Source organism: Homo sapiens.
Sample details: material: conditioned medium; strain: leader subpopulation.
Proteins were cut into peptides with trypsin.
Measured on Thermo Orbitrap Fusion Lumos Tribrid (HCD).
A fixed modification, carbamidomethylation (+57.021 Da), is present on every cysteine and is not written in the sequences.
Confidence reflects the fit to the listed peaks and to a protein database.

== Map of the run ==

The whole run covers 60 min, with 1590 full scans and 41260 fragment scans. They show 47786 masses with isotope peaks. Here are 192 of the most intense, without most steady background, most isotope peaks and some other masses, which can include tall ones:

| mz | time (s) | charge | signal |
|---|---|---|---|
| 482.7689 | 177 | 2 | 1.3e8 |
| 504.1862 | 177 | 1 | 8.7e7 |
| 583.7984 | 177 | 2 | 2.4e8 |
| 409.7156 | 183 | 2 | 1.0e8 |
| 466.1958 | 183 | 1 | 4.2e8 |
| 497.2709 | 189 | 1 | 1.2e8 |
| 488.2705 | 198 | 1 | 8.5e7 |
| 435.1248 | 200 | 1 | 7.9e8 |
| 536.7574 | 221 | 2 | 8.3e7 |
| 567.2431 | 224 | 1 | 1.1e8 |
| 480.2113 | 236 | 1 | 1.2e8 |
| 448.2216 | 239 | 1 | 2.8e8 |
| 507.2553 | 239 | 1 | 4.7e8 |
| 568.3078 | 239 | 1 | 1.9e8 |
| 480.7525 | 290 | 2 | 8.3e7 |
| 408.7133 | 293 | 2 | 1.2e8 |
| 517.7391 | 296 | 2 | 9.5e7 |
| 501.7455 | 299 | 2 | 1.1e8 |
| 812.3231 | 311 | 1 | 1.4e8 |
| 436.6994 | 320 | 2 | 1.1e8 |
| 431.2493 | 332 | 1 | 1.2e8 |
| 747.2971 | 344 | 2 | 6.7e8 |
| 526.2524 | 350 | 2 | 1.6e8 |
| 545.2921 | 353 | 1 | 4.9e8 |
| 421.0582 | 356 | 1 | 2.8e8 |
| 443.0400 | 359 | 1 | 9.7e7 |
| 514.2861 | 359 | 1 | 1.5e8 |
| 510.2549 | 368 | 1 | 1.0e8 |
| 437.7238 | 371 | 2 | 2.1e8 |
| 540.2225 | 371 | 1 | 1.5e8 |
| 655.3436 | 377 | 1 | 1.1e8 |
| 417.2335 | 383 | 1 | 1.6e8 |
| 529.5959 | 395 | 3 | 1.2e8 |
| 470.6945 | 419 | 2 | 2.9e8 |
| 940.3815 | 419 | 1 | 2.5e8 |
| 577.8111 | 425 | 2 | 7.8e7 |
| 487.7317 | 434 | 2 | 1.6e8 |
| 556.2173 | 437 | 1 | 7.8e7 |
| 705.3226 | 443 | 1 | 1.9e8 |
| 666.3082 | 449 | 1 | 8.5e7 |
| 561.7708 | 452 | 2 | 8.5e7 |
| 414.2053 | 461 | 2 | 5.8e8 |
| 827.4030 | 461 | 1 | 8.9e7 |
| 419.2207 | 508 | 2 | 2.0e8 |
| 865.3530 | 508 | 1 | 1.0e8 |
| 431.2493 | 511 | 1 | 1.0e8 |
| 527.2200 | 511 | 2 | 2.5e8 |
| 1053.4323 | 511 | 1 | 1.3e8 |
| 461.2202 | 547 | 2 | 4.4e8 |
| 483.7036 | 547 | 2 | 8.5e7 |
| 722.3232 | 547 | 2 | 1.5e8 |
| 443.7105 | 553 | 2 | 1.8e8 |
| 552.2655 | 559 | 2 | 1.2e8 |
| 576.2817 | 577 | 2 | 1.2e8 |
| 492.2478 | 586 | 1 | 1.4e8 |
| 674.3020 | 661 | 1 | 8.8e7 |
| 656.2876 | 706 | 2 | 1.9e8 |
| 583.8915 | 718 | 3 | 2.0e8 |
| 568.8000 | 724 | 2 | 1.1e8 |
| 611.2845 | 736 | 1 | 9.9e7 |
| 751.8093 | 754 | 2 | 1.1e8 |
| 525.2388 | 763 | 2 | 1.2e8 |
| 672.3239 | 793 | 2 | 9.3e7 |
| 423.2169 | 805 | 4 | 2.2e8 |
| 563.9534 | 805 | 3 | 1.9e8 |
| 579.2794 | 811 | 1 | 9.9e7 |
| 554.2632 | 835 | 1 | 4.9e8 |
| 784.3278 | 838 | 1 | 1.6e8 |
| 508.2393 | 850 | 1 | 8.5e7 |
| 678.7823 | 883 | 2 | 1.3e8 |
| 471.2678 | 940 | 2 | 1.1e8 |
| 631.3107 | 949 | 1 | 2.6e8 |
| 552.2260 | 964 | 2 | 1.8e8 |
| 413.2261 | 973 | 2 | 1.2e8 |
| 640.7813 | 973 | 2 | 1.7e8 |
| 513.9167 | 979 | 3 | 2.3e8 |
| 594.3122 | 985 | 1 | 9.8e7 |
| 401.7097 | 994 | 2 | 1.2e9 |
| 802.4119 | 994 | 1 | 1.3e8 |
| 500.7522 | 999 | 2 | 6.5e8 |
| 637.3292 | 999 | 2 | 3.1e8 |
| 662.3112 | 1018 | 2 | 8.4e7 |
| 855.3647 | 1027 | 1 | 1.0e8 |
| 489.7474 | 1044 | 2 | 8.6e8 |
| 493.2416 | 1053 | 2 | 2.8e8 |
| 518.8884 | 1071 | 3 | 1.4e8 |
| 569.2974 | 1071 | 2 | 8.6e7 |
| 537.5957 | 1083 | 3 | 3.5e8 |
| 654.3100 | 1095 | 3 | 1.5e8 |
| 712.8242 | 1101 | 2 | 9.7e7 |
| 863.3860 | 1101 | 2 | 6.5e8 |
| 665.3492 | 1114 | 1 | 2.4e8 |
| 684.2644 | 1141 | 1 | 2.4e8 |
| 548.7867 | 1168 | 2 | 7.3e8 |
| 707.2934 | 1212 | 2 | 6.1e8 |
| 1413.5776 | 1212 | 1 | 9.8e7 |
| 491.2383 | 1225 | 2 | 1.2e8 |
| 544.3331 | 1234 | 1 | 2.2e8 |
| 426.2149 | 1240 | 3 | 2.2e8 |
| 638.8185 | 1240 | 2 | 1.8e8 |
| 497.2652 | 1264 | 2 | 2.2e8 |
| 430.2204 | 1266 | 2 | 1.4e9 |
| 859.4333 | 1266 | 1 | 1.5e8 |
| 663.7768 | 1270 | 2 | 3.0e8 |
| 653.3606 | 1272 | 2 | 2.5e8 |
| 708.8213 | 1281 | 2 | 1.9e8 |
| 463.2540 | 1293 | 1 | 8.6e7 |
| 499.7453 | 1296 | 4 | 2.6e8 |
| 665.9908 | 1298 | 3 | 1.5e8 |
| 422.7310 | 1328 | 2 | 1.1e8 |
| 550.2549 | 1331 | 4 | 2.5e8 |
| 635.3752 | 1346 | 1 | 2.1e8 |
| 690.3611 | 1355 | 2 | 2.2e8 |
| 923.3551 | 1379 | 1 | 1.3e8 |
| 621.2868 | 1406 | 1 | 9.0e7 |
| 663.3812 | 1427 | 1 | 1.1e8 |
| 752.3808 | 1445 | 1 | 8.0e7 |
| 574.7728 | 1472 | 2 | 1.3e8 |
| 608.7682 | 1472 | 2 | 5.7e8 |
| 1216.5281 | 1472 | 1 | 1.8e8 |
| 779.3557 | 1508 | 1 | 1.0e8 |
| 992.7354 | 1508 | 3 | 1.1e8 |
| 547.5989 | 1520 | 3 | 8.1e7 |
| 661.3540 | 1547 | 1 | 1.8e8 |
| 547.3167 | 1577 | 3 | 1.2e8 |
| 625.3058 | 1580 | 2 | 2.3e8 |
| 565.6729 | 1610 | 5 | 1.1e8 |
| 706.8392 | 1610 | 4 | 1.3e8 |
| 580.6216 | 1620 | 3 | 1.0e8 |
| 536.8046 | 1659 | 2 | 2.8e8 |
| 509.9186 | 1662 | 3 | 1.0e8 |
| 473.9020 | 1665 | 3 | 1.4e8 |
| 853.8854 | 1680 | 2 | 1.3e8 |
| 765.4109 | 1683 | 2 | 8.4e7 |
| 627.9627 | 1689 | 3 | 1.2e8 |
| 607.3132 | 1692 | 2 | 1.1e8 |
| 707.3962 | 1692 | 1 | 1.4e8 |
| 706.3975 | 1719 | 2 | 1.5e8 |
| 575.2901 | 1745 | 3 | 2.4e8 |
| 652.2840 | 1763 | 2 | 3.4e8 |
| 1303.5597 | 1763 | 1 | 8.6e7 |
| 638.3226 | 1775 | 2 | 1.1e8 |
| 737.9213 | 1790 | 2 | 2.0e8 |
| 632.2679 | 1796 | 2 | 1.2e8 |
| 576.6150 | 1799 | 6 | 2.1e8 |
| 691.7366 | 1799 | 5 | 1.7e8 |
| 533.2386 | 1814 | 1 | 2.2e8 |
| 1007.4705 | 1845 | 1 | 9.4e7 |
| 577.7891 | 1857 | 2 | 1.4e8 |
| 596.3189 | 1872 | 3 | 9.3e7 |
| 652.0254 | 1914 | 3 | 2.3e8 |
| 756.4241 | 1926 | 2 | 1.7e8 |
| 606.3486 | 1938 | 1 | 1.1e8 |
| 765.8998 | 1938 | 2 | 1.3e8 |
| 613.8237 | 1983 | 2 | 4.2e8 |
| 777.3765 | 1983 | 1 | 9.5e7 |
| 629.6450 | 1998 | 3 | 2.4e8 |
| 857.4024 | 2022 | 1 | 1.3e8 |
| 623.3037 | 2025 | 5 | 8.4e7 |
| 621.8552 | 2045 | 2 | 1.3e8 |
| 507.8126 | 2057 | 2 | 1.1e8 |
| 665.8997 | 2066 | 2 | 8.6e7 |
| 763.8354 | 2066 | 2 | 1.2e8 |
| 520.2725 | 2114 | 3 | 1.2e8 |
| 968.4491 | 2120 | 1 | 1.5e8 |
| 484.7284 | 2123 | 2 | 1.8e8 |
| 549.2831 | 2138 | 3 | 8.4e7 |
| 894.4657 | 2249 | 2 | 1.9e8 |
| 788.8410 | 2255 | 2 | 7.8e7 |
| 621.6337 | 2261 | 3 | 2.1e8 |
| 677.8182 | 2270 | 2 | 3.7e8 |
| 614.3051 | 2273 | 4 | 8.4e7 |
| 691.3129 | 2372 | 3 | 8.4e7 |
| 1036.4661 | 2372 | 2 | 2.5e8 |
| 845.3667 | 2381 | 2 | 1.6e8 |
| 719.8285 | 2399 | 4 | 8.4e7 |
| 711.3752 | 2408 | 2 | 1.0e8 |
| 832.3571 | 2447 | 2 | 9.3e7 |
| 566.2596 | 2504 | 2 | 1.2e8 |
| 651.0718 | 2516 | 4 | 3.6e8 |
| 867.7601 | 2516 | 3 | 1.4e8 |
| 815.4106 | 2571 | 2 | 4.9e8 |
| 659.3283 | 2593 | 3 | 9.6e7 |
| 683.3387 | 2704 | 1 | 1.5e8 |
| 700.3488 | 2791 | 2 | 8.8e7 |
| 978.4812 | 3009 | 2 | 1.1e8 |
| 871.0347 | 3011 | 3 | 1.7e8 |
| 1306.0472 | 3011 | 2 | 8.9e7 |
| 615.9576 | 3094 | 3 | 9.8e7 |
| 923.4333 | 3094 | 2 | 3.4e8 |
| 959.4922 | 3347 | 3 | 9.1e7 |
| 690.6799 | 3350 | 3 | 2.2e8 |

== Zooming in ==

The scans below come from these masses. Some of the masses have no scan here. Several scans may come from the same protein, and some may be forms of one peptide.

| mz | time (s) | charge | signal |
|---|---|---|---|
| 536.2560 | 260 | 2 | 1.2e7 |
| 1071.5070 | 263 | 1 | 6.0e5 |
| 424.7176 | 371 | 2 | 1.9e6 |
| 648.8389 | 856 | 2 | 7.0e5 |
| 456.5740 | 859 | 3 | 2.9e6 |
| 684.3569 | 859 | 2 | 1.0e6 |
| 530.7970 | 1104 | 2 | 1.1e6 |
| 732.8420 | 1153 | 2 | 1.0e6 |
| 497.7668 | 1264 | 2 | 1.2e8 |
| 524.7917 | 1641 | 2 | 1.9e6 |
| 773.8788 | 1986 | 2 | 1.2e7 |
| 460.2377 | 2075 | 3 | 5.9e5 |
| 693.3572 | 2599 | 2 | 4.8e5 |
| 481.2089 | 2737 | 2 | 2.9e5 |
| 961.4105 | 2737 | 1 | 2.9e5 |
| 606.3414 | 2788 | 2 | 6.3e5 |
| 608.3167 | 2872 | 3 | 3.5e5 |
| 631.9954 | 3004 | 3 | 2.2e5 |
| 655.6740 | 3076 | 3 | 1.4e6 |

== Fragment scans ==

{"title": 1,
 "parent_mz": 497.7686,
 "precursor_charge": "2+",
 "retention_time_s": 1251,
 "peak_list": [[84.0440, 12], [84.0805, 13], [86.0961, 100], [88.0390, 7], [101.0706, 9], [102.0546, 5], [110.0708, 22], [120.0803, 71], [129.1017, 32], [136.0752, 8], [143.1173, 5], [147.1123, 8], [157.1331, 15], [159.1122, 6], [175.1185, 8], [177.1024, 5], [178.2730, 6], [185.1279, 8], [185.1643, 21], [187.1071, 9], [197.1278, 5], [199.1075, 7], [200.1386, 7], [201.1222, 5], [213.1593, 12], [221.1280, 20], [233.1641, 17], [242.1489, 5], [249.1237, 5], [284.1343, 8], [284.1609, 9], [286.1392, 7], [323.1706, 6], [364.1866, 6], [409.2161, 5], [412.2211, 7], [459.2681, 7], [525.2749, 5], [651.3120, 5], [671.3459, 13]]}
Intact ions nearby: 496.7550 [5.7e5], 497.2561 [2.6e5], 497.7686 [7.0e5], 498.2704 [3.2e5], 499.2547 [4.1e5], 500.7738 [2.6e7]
Best match: LAGLDAGLHQ - tentative
Peak annotations:
ion	m/z
immonium L/I	86.0961
immonium H	110.0708
a(2)	157.1331
immonium Q-NH3	84.0440
immonium Q	101.0706
y(2)	284.1343
b(2)	185.1279
immonium D	88.0390
int. GLD	286.1392
y(5)	525.2749
b(3)	242.1489

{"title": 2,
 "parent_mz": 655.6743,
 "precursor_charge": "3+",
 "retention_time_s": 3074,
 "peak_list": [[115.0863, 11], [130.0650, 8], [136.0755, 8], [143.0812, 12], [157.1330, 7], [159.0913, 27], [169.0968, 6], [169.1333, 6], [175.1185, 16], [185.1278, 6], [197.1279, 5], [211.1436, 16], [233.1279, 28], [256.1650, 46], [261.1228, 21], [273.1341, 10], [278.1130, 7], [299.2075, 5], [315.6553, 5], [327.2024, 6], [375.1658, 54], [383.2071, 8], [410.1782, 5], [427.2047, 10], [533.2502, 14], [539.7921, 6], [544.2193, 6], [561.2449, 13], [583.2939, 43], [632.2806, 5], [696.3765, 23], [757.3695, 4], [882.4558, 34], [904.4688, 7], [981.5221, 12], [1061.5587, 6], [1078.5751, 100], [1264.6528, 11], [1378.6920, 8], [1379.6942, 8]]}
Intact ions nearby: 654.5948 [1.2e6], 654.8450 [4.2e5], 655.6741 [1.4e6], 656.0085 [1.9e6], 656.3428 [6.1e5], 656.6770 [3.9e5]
Best match: AALAPYNWPVWLGVHDR - confident
Peak annotations:
ion	m/z
y(9)	1078.5751
int. PYN	375.1658
b(3)	256.1650
y(5)	583.2939
y(7)	882.4558
int. PY-CO	233.1279
immonium W	159.0913
y(6)	696.3765
int. PY	261.1228
y(1)	175.1185
int. PYNW	561.2449
y(8)	981.5221
b(2)	143.0812
a(2)	115.0863
y(10)	1264.6528
y(3)	427.2047
immonium Y	136.0755
int. WPV	383.2071
y(11) M+1	1379.6942
y(11)	1378.6920
int. YN	278.1130
int. AL-CO	157.1330
b(4)	327.2024
int. PV-CO	169.1333
int. AP	169.0968
int. AL	185.1278
y(9)++	539.7921
y(9)-NH3	1061.5587
y(3)-NH3	410.1782
a(4)	299.2075
int. PV	197.1279
int. PYNWPV	757.3695

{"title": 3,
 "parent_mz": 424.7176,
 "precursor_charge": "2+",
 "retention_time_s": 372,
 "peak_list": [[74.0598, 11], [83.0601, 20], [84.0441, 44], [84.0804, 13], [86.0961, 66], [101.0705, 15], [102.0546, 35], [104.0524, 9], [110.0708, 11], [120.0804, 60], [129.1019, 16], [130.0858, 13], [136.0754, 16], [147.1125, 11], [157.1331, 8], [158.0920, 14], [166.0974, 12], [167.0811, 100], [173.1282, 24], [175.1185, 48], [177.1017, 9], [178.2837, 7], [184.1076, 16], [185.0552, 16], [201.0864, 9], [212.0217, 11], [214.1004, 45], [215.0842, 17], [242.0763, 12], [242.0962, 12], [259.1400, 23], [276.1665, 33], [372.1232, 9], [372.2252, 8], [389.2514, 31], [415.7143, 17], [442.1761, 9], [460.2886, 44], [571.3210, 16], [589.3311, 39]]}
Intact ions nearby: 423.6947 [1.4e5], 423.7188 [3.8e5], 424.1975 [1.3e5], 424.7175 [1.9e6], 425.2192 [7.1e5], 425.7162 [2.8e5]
Best match: QMEALTR - confident
Peak annotations:
ion	m/z
immonium L/I	86.0961
y(1)	175.1185
immonium E-H2O	84.0441
y(4)	460.2886
y(5)	589.3311
immonium E	102.0546
y(2)	276.1665
y(3)	389.2514
y(2)-NH3	259.1400
parent-H2O++	415.7143
y(5)-H2O	571.3210
a(1)	101.0705
y(1)-NH3	158.0920
b(2)-H2O	242.0962
immonium T	74.0598
immonium M	104.0524
b(4)-H2O	442.1761
b(3)-NH3	372.1232
int. EA	201.0864
y(3)-NH3	372.2252

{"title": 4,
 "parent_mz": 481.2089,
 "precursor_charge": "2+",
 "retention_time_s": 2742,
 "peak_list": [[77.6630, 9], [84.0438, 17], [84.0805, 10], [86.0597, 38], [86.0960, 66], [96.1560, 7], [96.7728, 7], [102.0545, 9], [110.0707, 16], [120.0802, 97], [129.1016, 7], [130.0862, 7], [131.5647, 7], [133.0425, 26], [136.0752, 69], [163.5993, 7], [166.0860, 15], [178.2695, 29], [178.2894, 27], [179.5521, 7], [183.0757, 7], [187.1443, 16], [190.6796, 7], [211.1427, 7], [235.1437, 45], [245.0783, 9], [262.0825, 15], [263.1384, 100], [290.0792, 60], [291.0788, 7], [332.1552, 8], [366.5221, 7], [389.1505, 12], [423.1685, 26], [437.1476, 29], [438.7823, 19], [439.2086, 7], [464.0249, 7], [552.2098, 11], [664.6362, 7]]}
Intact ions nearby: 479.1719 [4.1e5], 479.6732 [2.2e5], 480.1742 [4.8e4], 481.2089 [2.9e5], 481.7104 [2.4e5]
Best match: YVCEFPF - fairly confident
Peak annotations:
ion	m/z
b(2)	263.1384
immonium F	120.0802
immonium Y	136.0752
int. CE	290.0792
a(2)	235.1437
int. CEF	437.1476
b(3)	423.1685
immonium C(cam)	133.0425
immonium E-H2O	84.0438
y(1)	166.0860
int. VCE	389.1505
b(4)	552.2098
immonium E	102.0545

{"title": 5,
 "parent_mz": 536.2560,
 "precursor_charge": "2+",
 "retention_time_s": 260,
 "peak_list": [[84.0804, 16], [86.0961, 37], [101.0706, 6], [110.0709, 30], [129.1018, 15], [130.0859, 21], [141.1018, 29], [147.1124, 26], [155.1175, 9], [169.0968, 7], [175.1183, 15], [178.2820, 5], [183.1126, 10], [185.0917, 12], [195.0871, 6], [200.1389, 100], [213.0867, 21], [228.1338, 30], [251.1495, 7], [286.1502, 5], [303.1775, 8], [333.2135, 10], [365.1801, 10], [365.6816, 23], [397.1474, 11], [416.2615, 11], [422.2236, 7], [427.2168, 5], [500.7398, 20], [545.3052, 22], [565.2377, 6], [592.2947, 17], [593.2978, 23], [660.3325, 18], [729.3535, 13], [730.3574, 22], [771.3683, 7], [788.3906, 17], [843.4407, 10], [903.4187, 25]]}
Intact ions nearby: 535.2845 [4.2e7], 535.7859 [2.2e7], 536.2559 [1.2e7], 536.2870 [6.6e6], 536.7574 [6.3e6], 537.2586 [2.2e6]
Best match: APDQDEIQR - confident
Peak annotations:
ion	m/z
immonium L/I	86.0961
a(2)	141.1018
y(7)	903.4187
y(4)	545.3052
y(8)++	500.7398
y(5)	660.3325
y(6)	788.3906
y(1)	175.1183
y(3)	416.2615
y(2)	303.1775
y(6)-NH3	771.3683
b(2)	169.0968
immonium Q	101.0706
y(2)-NH3	286.1502

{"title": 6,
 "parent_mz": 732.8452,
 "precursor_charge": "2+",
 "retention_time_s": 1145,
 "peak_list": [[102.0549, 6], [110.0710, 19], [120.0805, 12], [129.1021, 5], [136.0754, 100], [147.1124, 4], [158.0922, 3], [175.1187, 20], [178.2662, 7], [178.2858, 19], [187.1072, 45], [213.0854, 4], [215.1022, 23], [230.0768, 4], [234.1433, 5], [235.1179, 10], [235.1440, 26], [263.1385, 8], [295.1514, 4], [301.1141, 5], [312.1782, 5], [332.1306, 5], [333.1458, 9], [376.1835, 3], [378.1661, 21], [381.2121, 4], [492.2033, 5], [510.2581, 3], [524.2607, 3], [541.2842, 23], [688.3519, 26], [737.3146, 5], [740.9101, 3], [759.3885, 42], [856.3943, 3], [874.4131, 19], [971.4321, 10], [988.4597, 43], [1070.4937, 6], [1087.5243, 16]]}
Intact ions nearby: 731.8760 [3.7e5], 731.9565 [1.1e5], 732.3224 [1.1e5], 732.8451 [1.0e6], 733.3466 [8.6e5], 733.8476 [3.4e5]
Best match: DVYVNDAFGTAHR - confident
Peak annotations:
ion	m/z
immonium Y	136.0754
a(2)	187.1072
y(9)	988.4597
y(7)	759.3885
int. VY-CO	235.1440
y(6)	688.3519
y(5)	541.2842
b(2)	215.1022
b(3)	378.1661
y(1)	175.1187
immonium H	110.0710
y(8)	874.4131
y(10)	1087.5243
immonium F	120.0805
y(9)-NH3	971.4321
int. VY	263.1385
y(10)-NH3	1070.4937
y(2)	312.1782
int. NDA	301.1141
int. ND	230.0768
y(2)-NH3	295.1514
y(1)-NH3	158.0922
y(5)-NH3	524.2607

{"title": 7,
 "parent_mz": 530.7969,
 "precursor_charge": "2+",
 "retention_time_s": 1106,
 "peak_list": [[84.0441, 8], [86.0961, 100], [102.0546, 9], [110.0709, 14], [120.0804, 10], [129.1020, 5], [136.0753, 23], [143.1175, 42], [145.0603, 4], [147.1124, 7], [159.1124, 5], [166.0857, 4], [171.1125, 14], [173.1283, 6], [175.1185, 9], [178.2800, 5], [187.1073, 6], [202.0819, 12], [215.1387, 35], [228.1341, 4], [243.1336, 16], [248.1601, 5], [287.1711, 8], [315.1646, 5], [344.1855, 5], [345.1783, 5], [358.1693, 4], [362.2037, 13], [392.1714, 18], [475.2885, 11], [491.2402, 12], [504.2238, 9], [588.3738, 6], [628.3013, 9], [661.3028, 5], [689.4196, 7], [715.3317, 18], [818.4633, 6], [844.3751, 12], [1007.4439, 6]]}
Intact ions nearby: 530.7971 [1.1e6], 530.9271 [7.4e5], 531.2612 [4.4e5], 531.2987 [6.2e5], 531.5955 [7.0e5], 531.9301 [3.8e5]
Best match: LEETLLNTK - confident
Peak annotations:
ion	m/z
immonium L/I	86.0961
a(2)	215.1387
b(2)	243.1336
y(3)	362.2037
y(4)	475.2885
immonium E	102.0546
immonium E-H2O	84.0441
y(6)	689.4196
y(1)	147.1124
y(7)	818.4633
y(5)	588.3738
y(2)	248.1601
y(1)-H2O	129.1020
y(3)-NH3	345.1783
a(3)	344.1855
int. LN	228.1341

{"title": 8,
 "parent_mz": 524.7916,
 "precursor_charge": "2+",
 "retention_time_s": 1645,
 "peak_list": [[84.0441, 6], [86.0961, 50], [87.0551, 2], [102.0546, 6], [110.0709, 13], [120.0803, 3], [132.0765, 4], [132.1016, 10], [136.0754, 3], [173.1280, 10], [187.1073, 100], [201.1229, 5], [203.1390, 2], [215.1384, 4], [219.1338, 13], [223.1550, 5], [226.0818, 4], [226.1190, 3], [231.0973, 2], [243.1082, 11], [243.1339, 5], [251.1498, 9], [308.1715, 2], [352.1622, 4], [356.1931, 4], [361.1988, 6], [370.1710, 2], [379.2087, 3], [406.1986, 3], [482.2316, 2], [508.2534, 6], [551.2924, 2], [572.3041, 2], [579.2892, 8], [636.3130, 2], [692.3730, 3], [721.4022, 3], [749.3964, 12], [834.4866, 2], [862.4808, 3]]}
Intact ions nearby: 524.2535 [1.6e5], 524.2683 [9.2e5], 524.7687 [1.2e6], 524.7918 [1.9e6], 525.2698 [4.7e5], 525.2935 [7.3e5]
Best match: HLQEALGLPA - confident
Peak annotations:
ion	m/z
y(2)	187.1073
immonium L/I	86.0961
immonium H	110.0709
b(7)	749.3964
b(2)	251.1498
b(5)	579.2892
immonium E	102.0546
b(4)	508.2534
immonium E-H2O	84.0441
b(3)-H2O	361.1988
a(2)	223.1550
b(6)	692.3730
a(7)	721.4022
b(8)	862.4808
b(3)	379.2087
a(5)	551.2924
a(8)	834.4866

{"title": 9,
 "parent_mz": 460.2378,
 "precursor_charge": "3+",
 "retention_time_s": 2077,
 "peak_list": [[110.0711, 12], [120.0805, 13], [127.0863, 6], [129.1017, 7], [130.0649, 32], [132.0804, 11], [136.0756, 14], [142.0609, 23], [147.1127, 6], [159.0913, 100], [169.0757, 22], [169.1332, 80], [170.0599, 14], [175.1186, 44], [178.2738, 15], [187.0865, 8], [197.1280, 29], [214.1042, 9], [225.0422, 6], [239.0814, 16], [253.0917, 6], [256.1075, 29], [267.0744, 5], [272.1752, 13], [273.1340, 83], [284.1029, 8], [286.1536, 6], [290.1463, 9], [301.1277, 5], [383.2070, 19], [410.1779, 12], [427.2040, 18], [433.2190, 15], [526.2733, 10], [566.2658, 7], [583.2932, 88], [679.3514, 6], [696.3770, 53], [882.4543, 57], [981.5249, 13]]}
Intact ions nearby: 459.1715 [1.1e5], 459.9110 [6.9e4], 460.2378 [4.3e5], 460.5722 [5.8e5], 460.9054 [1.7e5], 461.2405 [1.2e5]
Relative to scan 2, this peptide measures about 586.31 Da lighter. The peaks in common include scan 2's y(1), y(3), y(5), y(6), y(7) and y(8).
Best match: NWPVWLGVHDR - confident
Peak annotations:
ion	m/z
immonium W	159.0913
y(5)	583.2932
a(2)	273.1340
int. PV-CO	169.1332
y(7)	882.4543
y(6)	696.3770
y(1)	175.1186
int. PV	197.1280
int. WPV	383.2070
y(3)	427.2040
y(7)-NH3++	433.2190
y(8)	981.5249
y(3)-NH3	410.1779
immonium H	110.0711
y(4)	526.2733
y(3)++	214.1042
y(2)	290.1463
b(2)-NH3	284.1029
y(5)-NH3	566.2658
y(6)-NH3	679.3514
int. VW	286.1536
int. HD	253.0917
b(2)	301.1277

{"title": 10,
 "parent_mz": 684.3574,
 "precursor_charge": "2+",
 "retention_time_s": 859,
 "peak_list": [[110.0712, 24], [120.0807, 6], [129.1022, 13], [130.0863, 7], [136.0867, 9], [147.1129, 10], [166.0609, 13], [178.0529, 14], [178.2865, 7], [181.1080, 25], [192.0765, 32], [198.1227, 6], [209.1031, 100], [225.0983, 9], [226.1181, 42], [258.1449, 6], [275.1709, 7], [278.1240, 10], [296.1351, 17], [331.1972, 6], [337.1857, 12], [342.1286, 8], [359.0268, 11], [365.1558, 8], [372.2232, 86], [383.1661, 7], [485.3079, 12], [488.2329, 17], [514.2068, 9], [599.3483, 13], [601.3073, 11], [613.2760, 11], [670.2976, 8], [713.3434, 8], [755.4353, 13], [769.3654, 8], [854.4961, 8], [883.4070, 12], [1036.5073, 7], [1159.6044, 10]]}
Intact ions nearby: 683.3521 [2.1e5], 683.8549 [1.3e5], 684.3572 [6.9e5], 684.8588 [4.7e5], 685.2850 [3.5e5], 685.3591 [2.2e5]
Best match: AHSSMVGVNLPQK - confident
Peak annotations:
ion	m/z
b(2)	209.1031
y(3)	372.2232
int. PQ	226.1181
a(2)	181.1080
immonium H	110.0712
b(3)	296.1351
y(7)	755.4353
y(1)-H2O	129.1022
y(5)	599.3483
y(4)	485.3079
b(9)	883.4070
b(6)	613.2760
b(3)-H2O	278.1240
y(1)	147.1129
y(11)	1159.6044
b(5)	514.2068
int. HS	225.0983
b(4)-H2O	365.1558
b(7)	670.2976
b(8)	769.3654
b(4)	383.1661
y(2)	275.1709
y(1)-NH3	130.0863
y(2)-NH3	258.1449
int. PQ-CO	198.1227

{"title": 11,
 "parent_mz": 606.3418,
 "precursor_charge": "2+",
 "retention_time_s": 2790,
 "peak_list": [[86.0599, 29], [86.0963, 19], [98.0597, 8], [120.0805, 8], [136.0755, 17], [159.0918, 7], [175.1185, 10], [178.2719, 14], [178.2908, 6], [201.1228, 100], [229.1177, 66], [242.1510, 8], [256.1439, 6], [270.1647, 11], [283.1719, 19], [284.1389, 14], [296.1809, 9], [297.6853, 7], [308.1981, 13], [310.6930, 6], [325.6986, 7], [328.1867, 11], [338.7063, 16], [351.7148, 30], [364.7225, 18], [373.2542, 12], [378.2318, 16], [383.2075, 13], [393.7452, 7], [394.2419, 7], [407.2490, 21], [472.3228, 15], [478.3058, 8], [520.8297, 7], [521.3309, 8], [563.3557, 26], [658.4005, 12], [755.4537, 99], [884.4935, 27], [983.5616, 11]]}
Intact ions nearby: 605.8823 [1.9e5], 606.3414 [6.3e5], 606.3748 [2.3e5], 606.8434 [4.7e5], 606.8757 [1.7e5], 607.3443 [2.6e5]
Best match: DLVEPWVVVR - confident
Peak annotations:
ion	m/z
a(2)	201.1228
y(6)	755.4537
b(2)	229.1177
y(7)	884.4935
immonium L/I	86.0963
y(6)++	378.2318
y(4)	472.3228
int. PW	284.1389
int. PWV	383.2075
y(5)	658.4005
y(3)	373.2542
y(8)	983.5616
b(3)	328.1867
y(1)	175.1185
immonium W	159.0918
int. PW-CO	256.1439

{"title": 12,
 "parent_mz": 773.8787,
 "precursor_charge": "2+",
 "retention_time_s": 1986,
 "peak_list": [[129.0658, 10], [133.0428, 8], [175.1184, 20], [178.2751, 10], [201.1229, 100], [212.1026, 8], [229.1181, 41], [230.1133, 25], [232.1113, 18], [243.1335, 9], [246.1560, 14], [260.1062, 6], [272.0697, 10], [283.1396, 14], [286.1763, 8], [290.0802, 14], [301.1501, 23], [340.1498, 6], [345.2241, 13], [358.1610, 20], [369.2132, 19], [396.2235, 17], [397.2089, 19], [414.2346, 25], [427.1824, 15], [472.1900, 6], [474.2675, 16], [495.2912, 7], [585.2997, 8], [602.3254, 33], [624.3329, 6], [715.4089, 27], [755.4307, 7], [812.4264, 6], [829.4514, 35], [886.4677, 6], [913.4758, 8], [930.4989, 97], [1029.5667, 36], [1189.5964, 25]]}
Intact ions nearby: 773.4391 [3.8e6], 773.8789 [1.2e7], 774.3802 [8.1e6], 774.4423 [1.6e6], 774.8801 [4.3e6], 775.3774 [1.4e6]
Best match: DLECVTNLQEVAR - confident
Peak annotations:
ion	m/z
a(2)	201.1229
y(8)	930.4989
b(2)	229.1181
y(9)	1029.5667
y(7)	829.4514
y(5)	602.3254
y(6)	715.4089
y(10)	1189.5964
b(3)	358.1610
y(1)	175.1184
int. CV-CO	232.1113
y(4)	474.2675
int. EC	290.0802
y(2)	246.1560
y(3)	345.2241
int. EC-H2O	272.0697
int. LE	243.1335
y(8)-NH3	913.4758
immonium C(cam)	133.0428
y(5)-NH3	585.2997
b(3)-H2O	340.1498
int. CV	260.1062
y(7)-NH3	812.4264

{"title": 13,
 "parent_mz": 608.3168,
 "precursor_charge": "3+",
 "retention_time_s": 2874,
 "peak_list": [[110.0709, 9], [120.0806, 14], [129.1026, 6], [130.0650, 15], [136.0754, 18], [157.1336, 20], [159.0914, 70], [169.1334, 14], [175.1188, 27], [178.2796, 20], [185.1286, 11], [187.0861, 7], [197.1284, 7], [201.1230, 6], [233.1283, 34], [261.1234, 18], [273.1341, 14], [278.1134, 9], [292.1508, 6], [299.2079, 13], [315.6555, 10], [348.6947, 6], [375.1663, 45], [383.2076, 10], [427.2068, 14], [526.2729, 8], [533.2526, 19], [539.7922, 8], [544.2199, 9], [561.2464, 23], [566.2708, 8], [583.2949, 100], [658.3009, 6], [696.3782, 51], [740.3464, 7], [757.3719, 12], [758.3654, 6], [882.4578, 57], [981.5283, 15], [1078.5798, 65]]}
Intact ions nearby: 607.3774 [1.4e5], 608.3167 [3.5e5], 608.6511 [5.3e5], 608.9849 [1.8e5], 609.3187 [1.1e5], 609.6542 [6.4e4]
Against scan 2, this peptide measures about 142.07 Da lighter. Shared peaks include scan 2's y(1), y(3), y(5), y(6), y(7), y(8), y(9) and y(9)++. Shifted by that mass: that scan's b(4) to 185.1286 (b(2) here).
Best match: LAPYNWPVWLGVHDR - confident
Peak annotations:
ion	m/z
y(5)	583.2949
immonium W	159.0914
y(9)	1078.5798
y(7)	882.4578
y(6)	696.3782
int. PYN	375.1663
int. PY-CO	233.1283
y(1)	175.1188
int. PYNW	561.2464
a(2)	157.1336
immonium Y	136.0754
int. PY	261.1234
y(8)	981.5283
y(3)	427.2068
int. PV-CO	169.1334
int. PYNWPV	757.3719
b(2)	185.1286
int. WPV	383.2076
int. YN	278.1134
immonium H	110.0709
y(9)++	539.7922
y(5)-NH3	566.2708
y(4)	526.2729
int. PV	197.1284
y(6)++	348.6947
int. PYNWP	658.3009
y(5)++	292.1508

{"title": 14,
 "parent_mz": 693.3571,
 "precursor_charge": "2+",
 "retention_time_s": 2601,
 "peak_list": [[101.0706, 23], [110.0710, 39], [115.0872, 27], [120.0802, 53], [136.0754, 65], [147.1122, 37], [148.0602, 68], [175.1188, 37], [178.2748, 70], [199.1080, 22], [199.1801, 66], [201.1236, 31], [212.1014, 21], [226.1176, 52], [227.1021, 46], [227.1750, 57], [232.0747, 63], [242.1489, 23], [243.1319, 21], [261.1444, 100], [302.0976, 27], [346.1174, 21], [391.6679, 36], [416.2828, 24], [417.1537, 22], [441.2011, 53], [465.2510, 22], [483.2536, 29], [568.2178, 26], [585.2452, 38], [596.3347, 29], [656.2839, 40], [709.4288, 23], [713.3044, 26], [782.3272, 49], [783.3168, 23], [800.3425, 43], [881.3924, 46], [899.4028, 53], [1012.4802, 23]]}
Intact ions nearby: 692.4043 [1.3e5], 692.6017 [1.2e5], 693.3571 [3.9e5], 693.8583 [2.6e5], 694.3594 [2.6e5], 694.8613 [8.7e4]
Best match: ACANPAAGSVILLE - confident
Peak annotations:
ion	m/z
y(2)	261.1444
y(1)	148.0602
int. IL-CO	199.1801
b(2)	232.0747
int. IL	227.1750
b(10)	899.4028
b(9)-H2O	782.3272
b(10)-H2O	881.3924
b(9)	800.3425
b(7)	656.2839
b(6)	585.2452
int. PAAGSV	483.2536
b(6)-NH3	568.2178
b(8)	713.3044
b(9)-NH3	783.3168
b(11)	1012.4802
b(4)	417.1537
int. CAN	346.1174
int. NP	212.1014
y(2)-H2O	243.1319

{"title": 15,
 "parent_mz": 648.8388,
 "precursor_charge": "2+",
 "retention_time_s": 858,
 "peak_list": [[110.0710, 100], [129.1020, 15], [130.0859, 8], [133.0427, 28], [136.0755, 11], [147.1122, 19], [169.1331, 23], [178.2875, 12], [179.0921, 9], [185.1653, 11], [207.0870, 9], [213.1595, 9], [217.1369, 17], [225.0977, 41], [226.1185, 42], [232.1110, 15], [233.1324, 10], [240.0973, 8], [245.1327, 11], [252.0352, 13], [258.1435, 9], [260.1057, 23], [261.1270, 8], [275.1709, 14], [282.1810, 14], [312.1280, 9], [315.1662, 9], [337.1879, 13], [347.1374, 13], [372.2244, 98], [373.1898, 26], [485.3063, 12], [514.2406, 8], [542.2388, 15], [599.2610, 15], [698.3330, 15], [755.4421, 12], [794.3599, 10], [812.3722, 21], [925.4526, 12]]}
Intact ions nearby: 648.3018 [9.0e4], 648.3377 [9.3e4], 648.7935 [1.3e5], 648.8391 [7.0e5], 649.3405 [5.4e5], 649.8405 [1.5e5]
Relative to scan 10, this peptide measures about 71.04 Da lighter. The peaks in common include scan 10's y(1), y(2), y(3), y(4) and y(7). Moved by the same mass: that scan's b(3) to 225.0977 (b(2) here), b(4) to 312.1280 (b(3) here), b(6) to 542.2388 (b(5) here), b(7) to 599.2610 (b(6) here), b(8) to 698.3330 (b(7) here).
Best match: HSSMVGVNLPQK - confident
Peak annotations:
ion	m/z
immonium H	110.0710
y(3)	372.2244
int. PQ	226.1185
b(2)	225.0977
b(8)	812.3722
y(1)	147.1122
b(6)	599.2610
b(7)	698.3330
b(5)	542.2388
y(1)-H2O	129.1020
y(2)	275.1709
y(4)	485.3063
y(7)	755.4421
b(9)	925.4526
b(8)-H2O	794.3599
y(2)-NH3	258.1435
b(3)	312.1280
b(2)-H2O	207.0870
y(1)-NH3	130.0859
a(5)	514.2406

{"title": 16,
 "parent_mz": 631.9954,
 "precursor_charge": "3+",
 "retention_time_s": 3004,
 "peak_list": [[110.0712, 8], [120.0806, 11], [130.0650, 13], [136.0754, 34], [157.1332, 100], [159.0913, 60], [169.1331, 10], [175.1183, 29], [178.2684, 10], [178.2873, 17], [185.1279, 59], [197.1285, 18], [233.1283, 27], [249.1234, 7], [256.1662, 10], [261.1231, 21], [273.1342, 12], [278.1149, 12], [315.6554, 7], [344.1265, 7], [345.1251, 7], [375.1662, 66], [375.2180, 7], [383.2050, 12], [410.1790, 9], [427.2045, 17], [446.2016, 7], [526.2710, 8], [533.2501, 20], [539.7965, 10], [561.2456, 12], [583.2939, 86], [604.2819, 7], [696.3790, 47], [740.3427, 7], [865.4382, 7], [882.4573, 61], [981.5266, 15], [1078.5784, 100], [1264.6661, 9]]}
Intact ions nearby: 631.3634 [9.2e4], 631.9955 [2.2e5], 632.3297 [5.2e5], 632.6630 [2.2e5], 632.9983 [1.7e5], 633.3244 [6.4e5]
Compared with scan 13, the neutral mass is about 71.04 Da heavier. The peaks in common include that scan's y(3), y(4), y(5), y(6), y(7), y(8), y(9) and y(9)++. Moved by the same mass: that scan's b(2) to 256.1662 (b(3) here).
Best match: ALAPYNWPVWLGVHDR - confident
Peak annotations:
ion	m/z
y(9)	1078.5784
a(2)	157.1332
y(5)	583.2939
int. PYN	375.1662
y(7)	882.4573
immonium W	159.0913
b(2)	185.1279
y(6)	696.3790
immonium Y	136.0754
y(1)	175.1183
int. PY-CO	233.1283
int. PY	261.1231
int. PV	197.1285
y(3)	427.2045
y(8)	981.5266
int. YN	278.1149
int. PYNW	561.2456
int. WPV	383.2050
b(3)	256.1662
y(9)++	539.7965
int. PV-CO	169.1331
y(10)	1264.6661
y(3)-NH3	410.1790
immonium H	110.0712
y(4)	526.2710
int. APYN	446.2016
y(7)-NH3	865.4382

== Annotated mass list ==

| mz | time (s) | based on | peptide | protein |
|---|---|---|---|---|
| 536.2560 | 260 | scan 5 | APDQDEIQR | CTSA |
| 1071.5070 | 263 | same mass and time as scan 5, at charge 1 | APDQDEIQR | CTSA |
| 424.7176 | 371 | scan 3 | QMEALTR | CLEC11A |
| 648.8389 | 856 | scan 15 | HSSMVGVNLPQK | PGK1 |
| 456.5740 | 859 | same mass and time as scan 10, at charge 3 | AHSSMVGVNLPQK | PGK1 |
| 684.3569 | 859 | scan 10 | AHSSMVGVNLPQK | PGK1 |
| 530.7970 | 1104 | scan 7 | LEETLLNTK | EPHB4 |
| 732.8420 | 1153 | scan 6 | DVYVNDAFGTAHR | PGK1 (or a close relative) |
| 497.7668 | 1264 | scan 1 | LAGLDAGLHQ (only a guess) | CLEC11A, if the peptide is right |
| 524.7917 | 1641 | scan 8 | HLQEALGLPA | CLEC11A |
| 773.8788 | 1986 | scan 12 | DLECVTNLQEVAR | CTSA |
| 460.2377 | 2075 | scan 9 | NWPVWLGVHDR | CLEC11A |
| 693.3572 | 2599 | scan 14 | ACANPAAGSVILLE | PGK1 |
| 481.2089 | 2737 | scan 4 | YVCEFPF | CLEC11A |
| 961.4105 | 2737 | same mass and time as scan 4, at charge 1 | YVCEFPF | CLEC11A |
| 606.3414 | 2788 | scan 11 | DLVEPWVVVR | EPHB4 |
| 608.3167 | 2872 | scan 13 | LAPYNWPVWLGVHDR | CLEC11A |
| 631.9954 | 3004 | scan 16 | ALAPYNWPVWLGVHDR | CLEC11A |
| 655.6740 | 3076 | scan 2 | AALAPYNWPVWLGVHDR | CLEC11A |

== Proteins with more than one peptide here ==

- Scans 2, 3, 4, 8, 9, 13 and 16: 7 peptides of C-type lectin domain family 11 member A (CLEC11A, Q9Y240). These scans cover residues 50-59, 219-225, 229-245 and 317-323 of its 323 residues. Scan 1 may belong here too.
- Scans 5 and 12: 2 peptides of Lysosomal protective protein (CTSA, P10619). These scans cover residues 29-37 and 253-265 of its 480 residues.
- Scans 6, 10, 14 and 15: 4 peptides of Phosphoglycerate kinase 1 (PGK1, P00558). These scans cover residues 107-120 and 159-184 of its 417 residues. 1 of the peptides could also come from a close relative.
- Scans 7 and 11: 2 peptides of Ephrin type-B receptor 4 (EPHB4, P54760). These scans cover residues 16-24 and 385-394 of its 987 residues.